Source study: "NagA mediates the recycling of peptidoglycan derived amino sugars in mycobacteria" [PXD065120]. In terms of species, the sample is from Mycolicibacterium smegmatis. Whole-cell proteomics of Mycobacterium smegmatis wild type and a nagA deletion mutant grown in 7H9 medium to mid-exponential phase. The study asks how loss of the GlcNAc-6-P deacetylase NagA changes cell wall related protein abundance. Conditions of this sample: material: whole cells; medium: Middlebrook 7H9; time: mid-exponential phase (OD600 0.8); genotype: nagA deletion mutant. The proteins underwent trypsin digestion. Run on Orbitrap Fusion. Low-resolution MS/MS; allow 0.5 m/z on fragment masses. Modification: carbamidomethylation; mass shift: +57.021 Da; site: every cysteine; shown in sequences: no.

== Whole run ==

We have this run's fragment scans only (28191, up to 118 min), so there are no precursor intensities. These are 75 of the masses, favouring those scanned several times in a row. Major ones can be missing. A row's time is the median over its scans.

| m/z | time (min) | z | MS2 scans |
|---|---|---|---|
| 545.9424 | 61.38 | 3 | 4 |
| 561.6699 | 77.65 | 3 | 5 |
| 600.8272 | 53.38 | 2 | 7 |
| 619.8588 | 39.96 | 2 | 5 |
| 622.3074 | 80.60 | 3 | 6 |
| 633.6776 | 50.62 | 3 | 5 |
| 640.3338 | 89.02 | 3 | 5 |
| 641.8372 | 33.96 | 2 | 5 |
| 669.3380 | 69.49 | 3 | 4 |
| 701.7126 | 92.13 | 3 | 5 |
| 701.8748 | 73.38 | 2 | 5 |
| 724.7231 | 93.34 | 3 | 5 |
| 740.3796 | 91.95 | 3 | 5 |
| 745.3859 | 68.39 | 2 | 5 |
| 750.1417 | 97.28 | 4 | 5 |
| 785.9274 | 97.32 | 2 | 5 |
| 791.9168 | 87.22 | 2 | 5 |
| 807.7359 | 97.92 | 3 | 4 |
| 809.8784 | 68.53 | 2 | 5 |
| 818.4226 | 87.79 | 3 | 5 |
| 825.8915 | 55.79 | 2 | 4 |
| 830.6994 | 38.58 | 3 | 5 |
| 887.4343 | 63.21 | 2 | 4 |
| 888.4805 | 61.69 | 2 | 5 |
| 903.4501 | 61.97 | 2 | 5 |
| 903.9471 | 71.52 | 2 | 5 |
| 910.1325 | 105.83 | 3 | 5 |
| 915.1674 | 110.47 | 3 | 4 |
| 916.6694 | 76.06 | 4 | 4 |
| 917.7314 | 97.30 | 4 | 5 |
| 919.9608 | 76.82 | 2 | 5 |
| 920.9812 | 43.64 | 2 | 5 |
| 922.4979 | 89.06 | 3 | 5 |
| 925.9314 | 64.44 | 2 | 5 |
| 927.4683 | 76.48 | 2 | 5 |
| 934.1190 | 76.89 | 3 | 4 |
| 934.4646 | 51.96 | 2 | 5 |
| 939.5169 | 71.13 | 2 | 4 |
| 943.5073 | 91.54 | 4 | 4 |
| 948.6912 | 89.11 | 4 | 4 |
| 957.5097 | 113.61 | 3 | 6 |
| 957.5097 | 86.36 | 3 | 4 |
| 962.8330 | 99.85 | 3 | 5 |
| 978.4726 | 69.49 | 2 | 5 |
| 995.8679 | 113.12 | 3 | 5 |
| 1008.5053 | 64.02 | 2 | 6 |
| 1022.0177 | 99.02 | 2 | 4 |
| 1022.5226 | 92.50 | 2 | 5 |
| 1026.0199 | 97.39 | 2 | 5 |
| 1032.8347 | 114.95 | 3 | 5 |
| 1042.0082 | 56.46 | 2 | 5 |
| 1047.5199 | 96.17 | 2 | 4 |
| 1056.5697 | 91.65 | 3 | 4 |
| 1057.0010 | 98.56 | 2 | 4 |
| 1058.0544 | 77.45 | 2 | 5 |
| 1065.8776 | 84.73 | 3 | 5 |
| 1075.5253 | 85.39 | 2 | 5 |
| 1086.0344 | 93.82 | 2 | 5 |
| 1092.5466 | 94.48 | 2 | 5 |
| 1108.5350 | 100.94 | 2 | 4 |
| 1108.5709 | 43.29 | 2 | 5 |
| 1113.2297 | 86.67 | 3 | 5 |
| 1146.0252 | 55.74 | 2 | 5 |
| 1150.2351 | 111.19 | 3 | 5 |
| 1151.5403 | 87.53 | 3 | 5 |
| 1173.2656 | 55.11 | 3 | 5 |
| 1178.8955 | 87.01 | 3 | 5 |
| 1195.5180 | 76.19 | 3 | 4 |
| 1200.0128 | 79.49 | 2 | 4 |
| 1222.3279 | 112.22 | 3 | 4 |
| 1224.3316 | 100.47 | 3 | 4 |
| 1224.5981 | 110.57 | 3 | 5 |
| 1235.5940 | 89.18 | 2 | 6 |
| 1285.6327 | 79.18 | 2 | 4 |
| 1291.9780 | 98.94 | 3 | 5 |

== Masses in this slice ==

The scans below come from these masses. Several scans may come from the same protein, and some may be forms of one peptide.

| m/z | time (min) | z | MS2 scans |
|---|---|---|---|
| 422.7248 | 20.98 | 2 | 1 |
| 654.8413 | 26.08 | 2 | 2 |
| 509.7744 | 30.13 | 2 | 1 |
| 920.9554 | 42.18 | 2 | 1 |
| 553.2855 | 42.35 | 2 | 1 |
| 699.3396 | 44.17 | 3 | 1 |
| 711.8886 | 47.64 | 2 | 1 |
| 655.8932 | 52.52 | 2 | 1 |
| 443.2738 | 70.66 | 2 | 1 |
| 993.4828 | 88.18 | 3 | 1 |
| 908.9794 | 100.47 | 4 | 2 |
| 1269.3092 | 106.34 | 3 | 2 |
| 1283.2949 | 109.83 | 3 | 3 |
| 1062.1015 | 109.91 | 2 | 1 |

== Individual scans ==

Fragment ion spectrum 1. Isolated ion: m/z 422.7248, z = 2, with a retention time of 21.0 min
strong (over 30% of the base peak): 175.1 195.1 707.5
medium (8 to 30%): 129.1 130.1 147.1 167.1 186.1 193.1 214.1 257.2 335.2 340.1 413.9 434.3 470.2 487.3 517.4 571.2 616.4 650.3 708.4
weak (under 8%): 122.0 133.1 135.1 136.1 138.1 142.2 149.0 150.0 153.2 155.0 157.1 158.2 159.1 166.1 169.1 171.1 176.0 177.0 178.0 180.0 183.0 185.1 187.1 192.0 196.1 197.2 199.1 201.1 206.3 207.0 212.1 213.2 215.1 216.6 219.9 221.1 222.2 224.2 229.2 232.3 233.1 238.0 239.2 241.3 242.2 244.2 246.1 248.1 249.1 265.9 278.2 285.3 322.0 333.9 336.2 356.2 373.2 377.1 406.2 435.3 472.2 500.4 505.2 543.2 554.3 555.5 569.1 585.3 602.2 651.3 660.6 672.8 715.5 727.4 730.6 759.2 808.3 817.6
Candidate sequences:
- HGYNVVR: very high
Peak annotations: imm. Y (136.1), y1-H2O (157.1), a2 (167.1), y1 (175.1), b2-H2O (177.0), b2 (195.1), y2-NH3 (257.2), b3-H2O (340.1), y3-NH3 (356.2), y3 (373.2), precursor-H2O++ (413.9), y4-NH3 (470.2), b4 (472.2), y4 (487.3), b5 (571.2), y5 (650.3), y5 iso1 (651.3), y6 (707.5), y6 iso1 (708.4)

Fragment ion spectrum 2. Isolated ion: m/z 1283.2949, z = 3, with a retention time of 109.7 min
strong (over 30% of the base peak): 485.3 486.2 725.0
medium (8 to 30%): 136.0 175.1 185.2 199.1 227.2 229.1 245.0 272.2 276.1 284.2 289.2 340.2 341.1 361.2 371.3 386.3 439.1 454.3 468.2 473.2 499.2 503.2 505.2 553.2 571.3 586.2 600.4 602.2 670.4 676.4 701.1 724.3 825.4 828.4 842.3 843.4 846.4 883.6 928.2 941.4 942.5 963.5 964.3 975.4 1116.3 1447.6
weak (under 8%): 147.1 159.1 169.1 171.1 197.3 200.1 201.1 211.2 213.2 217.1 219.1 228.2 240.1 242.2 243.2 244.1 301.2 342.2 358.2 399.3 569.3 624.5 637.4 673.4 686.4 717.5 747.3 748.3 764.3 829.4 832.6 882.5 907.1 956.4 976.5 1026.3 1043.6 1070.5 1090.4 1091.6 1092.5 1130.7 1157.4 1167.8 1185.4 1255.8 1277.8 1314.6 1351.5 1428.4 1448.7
Candidate sequences:
- AFGINPELVPSGEQSSLGLLDEFPPYDEVFDPVNR: high
Peak annotations: imm. Y (136.0), y1 (175.1), b2 (219.1), y2-NH3 (272.2), b3 (276.1), y2 (289.2), y4-NH3 (468.2), y4 (485.3), y4 iso1 (486.2), b5 (503.2), y5 or b6 (600.4), y12++ (724.3), y6 (747.3), b8-NH3 (825.4), y7-H2O (828.4), b8 (842.3), y7 (846.4), b18-H2O++ (883.6), b9 (941.4), b9 iso1 (942.5), y8 (975.4), y9 (1090.4), y12 (1447.6), y12 iso1 (1448.7)

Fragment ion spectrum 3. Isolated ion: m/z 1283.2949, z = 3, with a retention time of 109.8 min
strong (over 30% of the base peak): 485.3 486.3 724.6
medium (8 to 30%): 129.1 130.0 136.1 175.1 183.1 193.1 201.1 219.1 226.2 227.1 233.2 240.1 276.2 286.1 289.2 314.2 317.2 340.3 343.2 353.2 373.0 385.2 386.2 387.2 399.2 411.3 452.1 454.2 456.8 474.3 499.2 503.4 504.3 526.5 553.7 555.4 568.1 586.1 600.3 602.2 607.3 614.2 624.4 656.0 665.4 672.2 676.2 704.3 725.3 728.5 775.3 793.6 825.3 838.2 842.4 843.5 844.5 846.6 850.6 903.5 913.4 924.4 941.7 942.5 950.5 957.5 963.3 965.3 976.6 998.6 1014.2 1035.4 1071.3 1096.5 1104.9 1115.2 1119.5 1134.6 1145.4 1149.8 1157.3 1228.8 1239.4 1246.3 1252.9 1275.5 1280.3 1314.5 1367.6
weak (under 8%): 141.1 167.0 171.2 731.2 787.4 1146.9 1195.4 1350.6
Same precursor as scan 2 and at about the same time. Shared peaks include scan 2's b2, b3, b8, y1, y2, y4, y7 and y12++.
Candidate sequences:
- AFGINPELVPSGEQSSLGLLDEFPPYDEVFDPVNR: high
Peak annotations: imm. Y (136.1), y1 (175.1), b2-H2O (201.1), b2 (219.1), b3 (276.2), y2 (289.2), y4 (485.3), y4 iso1 (486.3), y5 or b6 (600.3), y12++ (724.6), b8 (842.4), y7 (846.6), y8-H2O (957.5), y11 (1350.6)

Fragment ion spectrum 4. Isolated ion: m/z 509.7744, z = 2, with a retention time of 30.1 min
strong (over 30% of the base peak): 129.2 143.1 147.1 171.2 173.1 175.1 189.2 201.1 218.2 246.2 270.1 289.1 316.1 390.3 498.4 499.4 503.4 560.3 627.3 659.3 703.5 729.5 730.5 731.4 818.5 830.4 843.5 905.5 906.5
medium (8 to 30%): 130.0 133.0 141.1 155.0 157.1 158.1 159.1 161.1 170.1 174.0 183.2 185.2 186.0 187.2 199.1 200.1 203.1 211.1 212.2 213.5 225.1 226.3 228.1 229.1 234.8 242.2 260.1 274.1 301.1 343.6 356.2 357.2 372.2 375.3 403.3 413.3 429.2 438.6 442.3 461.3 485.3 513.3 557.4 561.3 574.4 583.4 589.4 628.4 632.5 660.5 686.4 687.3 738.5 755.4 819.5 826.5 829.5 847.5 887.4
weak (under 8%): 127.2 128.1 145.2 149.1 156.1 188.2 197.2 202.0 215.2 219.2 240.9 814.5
Candidate sequences:
- LSDAELTAAK: very high
Peak annotations: y1-H2O (129.2), y1 (147.1), a2 (173.1), b2-H2O (183.2), b2 (201.1), y2 (218.2), y3 (289.1), b3 (316.1), y4 (390.3), y5-H2O (485.3), y5 (503.4), y6 (632.5), y7-NH3 (686.4), y7 (703.5), b7 (730.5), b7 iso1 (731.4), y8 (818.5), y8 iso1 (819.5), y9 (905.5), y9 iso1 (906.5)

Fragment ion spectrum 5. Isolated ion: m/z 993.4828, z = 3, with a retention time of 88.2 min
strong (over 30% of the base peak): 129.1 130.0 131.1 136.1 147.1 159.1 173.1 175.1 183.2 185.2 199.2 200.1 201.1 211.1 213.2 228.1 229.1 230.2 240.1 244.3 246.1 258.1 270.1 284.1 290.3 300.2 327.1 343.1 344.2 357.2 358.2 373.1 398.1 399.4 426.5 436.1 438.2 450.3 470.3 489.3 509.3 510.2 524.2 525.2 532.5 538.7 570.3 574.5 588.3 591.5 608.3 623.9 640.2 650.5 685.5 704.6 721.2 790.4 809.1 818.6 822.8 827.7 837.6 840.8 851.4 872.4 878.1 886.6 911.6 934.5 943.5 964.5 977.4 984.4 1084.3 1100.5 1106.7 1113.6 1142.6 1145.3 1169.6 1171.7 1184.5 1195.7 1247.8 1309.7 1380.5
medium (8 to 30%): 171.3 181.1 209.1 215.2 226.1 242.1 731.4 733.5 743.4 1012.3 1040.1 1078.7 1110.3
Candidate sequences:
- LDEQPLAGVAVIVGDSETGTDAHDVGADAR: very high
Peak annotations: y1 (175.1), y3++ (181.1), a2 (201.1), y2-H2O (228.1), b2 (229.1), y2 (246.1), b3 (358.2), y5 (489.3), y6 (588.3), y16++ (809.1), y17++ (837.6), y19++ (943.5), y23++ (1106.7), y12 (1184.5), b27++ (1309.7)

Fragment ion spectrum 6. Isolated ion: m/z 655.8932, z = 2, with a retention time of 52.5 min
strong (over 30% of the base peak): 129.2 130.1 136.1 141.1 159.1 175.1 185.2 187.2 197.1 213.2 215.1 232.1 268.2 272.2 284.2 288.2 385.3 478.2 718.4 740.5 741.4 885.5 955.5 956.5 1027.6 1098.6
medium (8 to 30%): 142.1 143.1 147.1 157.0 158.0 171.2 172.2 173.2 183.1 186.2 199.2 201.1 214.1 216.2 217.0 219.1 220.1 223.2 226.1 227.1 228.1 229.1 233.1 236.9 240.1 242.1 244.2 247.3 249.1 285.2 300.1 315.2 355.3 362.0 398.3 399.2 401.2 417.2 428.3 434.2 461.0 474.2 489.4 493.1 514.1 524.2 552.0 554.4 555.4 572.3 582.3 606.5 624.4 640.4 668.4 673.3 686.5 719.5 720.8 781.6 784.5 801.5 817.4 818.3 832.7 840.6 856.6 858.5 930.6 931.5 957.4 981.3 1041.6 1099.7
Candidate sequences:
- LVAAATQTGLPLR: very high
Peak annotations: y1 (175.1), a2 (185.2), b2 (213.2), b3 (284.2), y2 (288.2), b4 (355.3), y3 (385.3), a5 (398.3), y5 (555.4), y7 (784.5), y8 (885.5), y10 (1027.6), y11 (1098.6), y11 iso1 (1099.7)

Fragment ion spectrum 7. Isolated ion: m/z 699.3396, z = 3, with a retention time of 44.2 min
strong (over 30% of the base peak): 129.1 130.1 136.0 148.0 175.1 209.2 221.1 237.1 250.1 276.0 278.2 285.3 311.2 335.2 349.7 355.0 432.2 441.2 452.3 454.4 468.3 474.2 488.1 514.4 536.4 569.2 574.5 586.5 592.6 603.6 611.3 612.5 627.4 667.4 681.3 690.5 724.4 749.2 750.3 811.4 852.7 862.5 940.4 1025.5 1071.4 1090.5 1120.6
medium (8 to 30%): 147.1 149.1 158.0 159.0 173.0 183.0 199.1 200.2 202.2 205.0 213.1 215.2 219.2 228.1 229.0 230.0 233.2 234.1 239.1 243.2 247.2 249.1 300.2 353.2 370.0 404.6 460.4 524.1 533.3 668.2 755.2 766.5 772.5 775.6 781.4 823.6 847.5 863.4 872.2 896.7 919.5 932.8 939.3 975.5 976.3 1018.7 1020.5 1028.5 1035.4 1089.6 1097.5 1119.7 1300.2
Candidate sequences:
- SQHVLDTDEPYLEHSGLR: very high
Peak annotations: imm. Y (136.0), y1-NH3 (158.0), y3++ (173.0), y1 (175.1), y5++ (285.3), b3 (353.2), y4 (432.2), b4 (452.3), y9++ (536.4), y5 (569.2), y13++ (766.5), b7 (781.4), y7 (811.4), b9 (1025.5), y9 (1071.4)

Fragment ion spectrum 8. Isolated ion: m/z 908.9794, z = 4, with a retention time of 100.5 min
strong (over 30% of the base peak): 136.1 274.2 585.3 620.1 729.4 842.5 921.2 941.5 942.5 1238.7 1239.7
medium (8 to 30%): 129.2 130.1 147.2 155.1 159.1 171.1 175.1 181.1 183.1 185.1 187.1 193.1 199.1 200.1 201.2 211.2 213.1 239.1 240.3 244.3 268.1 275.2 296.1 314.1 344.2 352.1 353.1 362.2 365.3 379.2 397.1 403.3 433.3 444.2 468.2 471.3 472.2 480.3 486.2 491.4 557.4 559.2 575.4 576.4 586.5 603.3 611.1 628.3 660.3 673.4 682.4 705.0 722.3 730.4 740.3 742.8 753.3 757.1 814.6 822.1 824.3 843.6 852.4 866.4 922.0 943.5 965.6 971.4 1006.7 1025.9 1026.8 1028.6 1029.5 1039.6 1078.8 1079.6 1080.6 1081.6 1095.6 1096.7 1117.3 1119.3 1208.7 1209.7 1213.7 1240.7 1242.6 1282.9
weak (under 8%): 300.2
Candidate sequences:
- THLTFEIVPGLPDTTAVPTYAGLPLGSSHTVADVR: very high
Peak annotations: imm. Y (136.1), y1 (175.1), a2 (211.2), b2 (239.1), y2 (274.2), b5++ (300.2), b3 (352.1), b6++ (365.3), b8++ (471.3), y5 (559.2), y12++ (620.1), y6 (660.3), y14++ or y21+++ (705.0), b6 (729.4), b6 iso1 (730.4), y16++ (822.1), b7 (842.5), b7 iso1 (843.6), y18++ (921.2), b8 (941.5), b8 iso1 (942.5), y9 (971.4), y10 (1028.6), y10 iso1 (1029.5), b10 (1095.6), b10 iso1 (1096.7), b11 (1208.7), b11 iso1 (1209.7), y12 (1238.7), y12 iso1 (1239.7)

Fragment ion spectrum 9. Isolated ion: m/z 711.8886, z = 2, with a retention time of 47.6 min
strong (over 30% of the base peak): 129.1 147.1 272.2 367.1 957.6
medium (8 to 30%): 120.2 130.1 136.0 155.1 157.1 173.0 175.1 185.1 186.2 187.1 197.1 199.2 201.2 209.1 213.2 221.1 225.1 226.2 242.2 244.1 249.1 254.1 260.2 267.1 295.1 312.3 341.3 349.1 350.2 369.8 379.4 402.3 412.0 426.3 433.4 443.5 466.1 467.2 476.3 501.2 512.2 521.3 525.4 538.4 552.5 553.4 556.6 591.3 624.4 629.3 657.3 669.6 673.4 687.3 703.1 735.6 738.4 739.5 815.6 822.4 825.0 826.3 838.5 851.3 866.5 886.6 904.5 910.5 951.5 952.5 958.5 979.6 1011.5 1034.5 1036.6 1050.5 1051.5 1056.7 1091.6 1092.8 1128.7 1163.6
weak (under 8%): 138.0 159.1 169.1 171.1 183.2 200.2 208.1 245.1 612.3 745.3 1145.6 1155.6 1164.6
Candidate sequences:
- DNHVAAAGSVVAALK: very high
Peak annotations: y1-H2O (129.1), y1 (147.1), y2-H2O (242.2), y2 (260.2), b3-H2O (349.1), b3 (367.1), y4 (402.3), b4 (466.1), y5 (501.2), b6-NH3 (591.3), precursor-H2O++ (703.1), y9 (815.6), y10 (886.6), y11 (957.6), y11 iso1 (958.5), y12 (1056.7), b13-H2O (1145.6), b13 (1163.6), b13 iso1 (1164.6)

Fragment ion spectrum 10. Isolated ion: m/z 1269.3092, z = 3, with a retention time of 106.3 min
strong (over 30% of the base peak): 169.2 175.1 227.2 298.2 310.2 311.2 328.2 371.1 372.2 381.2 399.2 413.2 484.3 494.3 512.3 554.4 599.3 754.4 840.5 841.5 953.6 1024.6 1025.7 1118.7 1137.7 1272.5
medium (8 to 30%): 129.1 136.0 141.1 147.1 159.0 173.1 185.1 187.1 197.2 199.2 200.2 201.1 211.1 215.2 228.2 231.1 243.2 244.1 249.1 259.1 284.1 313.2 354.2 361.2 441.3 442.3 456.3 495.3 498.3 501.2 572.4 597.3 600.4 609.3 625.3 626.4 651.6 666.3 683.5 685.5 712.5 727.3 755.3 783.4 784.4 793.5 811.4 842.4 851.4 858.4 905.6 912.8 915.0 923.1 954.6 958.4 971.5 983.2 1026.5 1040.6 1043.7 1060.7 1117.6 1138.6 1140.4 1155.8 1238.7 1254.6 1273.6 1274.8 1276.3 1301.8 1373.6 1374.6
Candidate sequences:
- APETLLESSGGLTLDTAADYAGTGVDYLAIGALTHSVR: high
Peak annotations: imm. Y (136.0), a2 (141.1), b2 (169.2), y1 (175.1), b3 (298.2), y3 (361.2), b4-H2O (381.2), b4 (399.2), b5-H2O (494.3), y4 (498.3), b5 (512.3), a6 (597.3), y5 (599.3), y5 iso1 (600.4), b6 (625.3), y6 (712.5), b7 (754.4), b7 iso1 (755.3), y7 (783.4), y8 (840.5), y9 (953.6), y9 iso1 (954.6), y10 (1024.6), y10 iso1 (1025.7), y11 (1137.7), y11 iso1 (1138.6), b12 (1155.8), b13-H2O (1238.7)

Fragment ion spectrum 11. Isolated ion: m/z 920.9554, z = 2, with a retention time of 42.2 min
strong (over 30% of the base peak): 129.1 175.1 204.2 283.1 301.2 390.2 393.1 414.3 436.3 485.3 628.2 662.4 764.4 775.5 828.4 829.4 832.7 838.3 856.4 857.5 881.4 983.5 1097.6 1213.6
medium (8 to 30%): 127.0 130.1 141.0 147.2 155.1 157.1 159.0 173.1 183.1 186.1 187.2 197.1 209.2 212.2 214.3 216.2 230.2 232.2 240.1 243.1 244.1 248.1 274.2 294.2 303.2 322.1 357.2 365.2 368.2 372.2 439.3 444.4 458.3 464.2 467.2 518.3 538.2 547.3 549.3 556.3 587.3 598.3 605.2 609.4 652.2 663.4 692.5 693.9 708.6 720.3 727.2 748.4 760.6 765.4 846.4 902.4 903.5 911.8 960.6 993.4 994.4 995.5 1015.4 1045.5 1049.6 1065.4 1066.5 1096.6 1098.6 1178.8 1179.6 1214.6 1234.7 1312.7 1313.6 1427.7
Candidate sequences:
- ATQIDVDDSTAHEALVR: very high
Peak annotations: b2-H2O (155.1), y1-H2O (157.1), b2 (173.1), y1 (175.1), y2 (274.2), b3-H2O (283.1), b3 (301.2), b4 (414.3), y4 (458.3), y5 (587.3), b6 (628.2), y9 (983.5), y10 (1098.6), y11 (1213.6), y11 iso1 (1214.6), y12 (1312.7), y12 iso1 (1313.6), y13 (1427.7)

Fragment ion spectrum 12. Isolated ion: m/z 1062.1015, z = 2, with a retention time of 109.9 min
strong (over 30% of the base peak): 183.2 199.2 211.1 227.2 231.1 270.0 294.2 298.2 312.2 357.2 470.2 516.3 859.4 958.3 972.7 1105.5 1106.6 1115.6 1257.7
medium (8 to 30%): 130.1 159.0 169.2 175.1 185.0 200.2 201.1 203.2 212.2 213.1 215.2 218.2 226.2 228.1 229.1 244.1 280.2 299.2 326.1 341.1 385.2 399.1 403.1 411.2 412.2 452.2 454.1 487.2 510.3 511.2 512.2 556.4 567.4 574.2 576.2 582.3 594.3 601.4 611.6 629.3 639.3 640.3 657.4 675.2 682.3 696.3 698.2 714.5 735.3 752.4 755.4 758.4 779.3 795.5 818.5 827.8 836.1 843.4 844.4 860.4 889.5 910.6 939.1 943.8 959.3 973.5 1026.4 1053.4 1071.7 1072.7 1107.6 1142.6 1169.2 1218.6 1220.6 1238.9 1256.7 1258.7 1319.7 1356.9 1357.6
Candidate sequences:
- LIAGDPLSVDAVITEINALAK: very high
Peak annotations: a2 (199.2), y2 (218.2), b2 (227.2), a3 (270.0), b3-H2O (280.2), b3 (298.2), y4-NH3 (385.2), b5-H2O (452.2), b5 (470.2), y5 (516.3), b6 (567.4), y6 or y12++ (629.3), y7 (758.4), y8 (859.4), y8 iso1 (860.4), y9 (972.7), y9 iso1 (973.5), y10 (1071.7), y10 iso1 (1072.7), y11 (1142.6), y12 (1257.7), y12 iso1 (1258.7), y13 (1356.9)

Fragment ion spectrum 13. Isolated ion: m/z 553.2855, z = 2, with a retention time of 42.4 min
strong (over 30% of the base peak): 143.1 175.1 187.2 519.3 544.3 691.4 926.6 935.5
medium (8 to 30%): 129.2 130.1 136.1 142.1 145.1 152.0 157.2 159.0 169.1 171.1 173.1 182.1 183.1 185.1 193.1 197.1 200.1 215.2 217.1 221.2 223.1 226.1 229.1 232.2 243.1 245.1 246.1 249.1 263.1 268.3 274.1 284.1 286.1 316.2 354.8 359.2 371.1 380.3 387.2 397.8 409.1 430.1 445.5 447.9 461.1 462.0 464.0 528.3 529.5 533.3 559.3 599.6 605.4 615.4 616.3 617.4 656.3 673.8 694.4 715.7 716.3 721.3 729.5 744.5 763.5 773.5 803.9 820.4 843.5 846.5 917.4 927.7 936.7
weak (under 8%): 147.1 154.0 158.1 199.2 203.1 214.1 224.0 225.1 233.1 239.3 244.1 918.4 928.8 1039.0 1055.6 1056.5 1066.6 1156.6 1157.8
Candidate sequences:
- AVDEFGQAIR: very high
Peak annotations: a2 (143.1), y1-H2O (157.2), b2 (171.1), y1 (175.1), b3 (286.1), y3 (359.2), a4 (387.2), y6 (691.4), y7 (820.4), y8 (935.5), y8 iso1 (936.7)

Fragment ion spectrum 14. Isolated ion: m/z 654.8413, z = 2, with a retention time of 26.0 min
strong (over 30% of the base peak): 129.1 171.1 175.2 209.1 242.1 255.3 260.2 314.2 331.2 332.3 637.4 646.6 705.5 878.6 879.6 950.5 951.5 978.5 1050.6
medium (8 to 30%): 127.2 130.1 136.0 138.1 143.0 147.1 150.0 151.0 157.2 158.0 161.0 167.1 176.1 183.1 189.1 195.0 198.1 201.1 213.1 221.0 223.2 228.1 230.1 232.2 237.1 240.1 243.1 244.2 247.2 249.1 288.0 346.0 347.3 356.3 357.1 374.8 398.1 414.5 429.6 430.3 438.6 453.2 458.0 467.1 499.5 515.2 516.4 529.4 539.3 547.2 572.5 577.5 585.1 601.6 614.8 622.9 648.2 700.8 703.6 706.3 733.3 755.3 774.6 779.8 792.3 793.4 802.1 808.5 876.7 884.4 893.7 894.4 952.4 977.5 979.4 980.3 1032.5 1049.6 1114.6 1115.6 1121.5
Candidate sequences:
- TSAVGTSGTAITSR: very high
Peak annotations: y1-H2O (157.2), b2-H2O (171.1), y1 (175.2), b2 (189.1), a3 (232.2), b3-H2O (242.1), b3 (260.2), y5-H2O (529.4), y7 (705.5), y10 (950.5), y11 (1049.6)

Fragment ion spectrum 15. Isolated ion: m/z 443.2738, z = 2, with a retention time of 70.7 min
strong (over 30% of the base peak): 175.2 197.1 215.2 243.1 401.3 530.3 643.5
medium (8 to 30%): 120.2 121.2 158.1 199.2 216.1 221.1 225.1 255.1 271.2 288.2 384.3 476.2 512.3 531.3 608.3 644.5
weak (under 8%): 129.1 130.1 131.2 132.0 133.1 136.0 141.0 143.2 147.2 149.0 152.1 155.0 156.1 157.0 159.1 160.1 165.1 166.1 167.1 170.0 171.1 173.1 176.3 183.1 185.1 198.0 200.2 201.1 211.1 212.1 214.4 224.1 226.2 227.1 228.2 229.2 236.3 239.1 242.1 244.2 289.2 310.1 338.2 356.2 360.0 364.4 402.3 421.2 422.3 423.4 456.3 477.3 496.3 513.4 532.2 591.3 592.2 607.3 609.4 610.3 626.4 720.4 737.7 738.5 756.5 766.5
Candidate sequences:
- EIIELIR: moderate
- ELLEILR: very low
Peak annotations under the best match: y1-NH3 (158.1), y1 (175.2), a2 (215.2), b2-H2O (225.1), b2 (243.1), y2-NH3 (271.2), y2 (288.2), b3-H2O (338.2), b3 (356.2), y3-NH3 (384.3), y3 (401.3), y3 iso1 (402.3), y4-H2O (512.3), y4 (530.3), y4 iso1 (531.3), y5 (643.5), y5 iso1 (644.5), y6-H2O (738.5), y6 (756.5)

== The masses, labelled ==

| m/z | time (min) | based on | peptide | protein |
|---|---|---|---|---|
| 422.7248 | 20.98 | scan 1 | HGYNVVR | Uroporphyrin-III C-methyltransferase/uroporphyrinogen-III synthase (I7G4G9) |
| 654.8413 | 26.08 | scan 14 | TSAVGTSGTAITSR | Probable cytochrome c oxidase subunit 3 (A0R049) |
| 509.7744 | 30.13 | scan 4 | LSDAELTAAK | nadC |
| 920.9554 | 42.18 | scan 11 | ATQIDVDDSTAHEALVR | pks5 |
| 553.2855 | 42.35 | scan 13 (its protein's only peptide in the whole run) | AVDEFGQAIR | GntR-family transcriptional regulator (I7G1C0) (rests on one peptide) |
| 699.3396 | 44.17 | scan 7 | SQHVLDTDEPYLEHSGLR | pks5 |
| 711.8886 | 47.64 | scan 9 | DNHVAAAGSVVAALK | nadC |
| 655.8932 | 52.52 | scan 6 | LVAAATQTGLPLR | pks5 |
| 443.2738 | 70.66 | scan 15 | EIIELIR (I or L uncertain) | pks5 |
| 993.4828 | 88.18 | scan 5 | LDEQPLAGVAVIVGDSETGTDAHDVGADAR | pks5 |
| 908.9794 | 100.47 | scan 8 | THLTFEIVPGLPDTTAVPTYAGLPLGSSHTVADVR | Uroporphyrin-III C-methyltransferase/uroporphyrinogen-III synthase (I7G4G9) |
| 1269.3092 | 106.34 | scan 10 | APETLLESSGGLTLDTAADYAGTGVDYLAIGALTHSVR | nadC |
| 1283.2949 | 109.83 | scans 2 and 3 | AFGINPELVPSGEQSSLGLLDEFPPYDEVFDPVNR | Uroporphyrin-III C-methyltransferase/uroporphyrinogen-III synthase (I7G4G9) |
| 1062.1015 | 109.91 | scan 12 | LIAGDPLSVDAVITEINALAK | Uroporphyrin-III C-methyltransferase/uroporphyrinogen-III synthase (I7G4G9) |

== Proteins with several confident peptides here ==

- Scans 1, 2, 3, 8 and 12: 4 peptides of Uroporphyrin-III C-methyltransferase/uroporphyrinogen-III synthase (MSMEI_0929, I7G4G9). These scans cover residues 202-264 and 474-508 of its 643 residues.
- Scans 4, 9 and 10: 3 peptides of Nicotinate-nucleotide pyrophosphorylase [carboxylating] (nadC, A0QX77). These scans cover residues 6-15, 176-190 and 243-280 of its 288 residues.
- Scans 5, 6, 7, 11 and 15: 5 peptides of Mycocerosic acid synthase-like polyketide synthase (pks5, A0R1E8). These scans cover residues 1266-1295, 1328-1345, 1360-1376, 1806-1812 and 1834-1846 of its 2111 residues.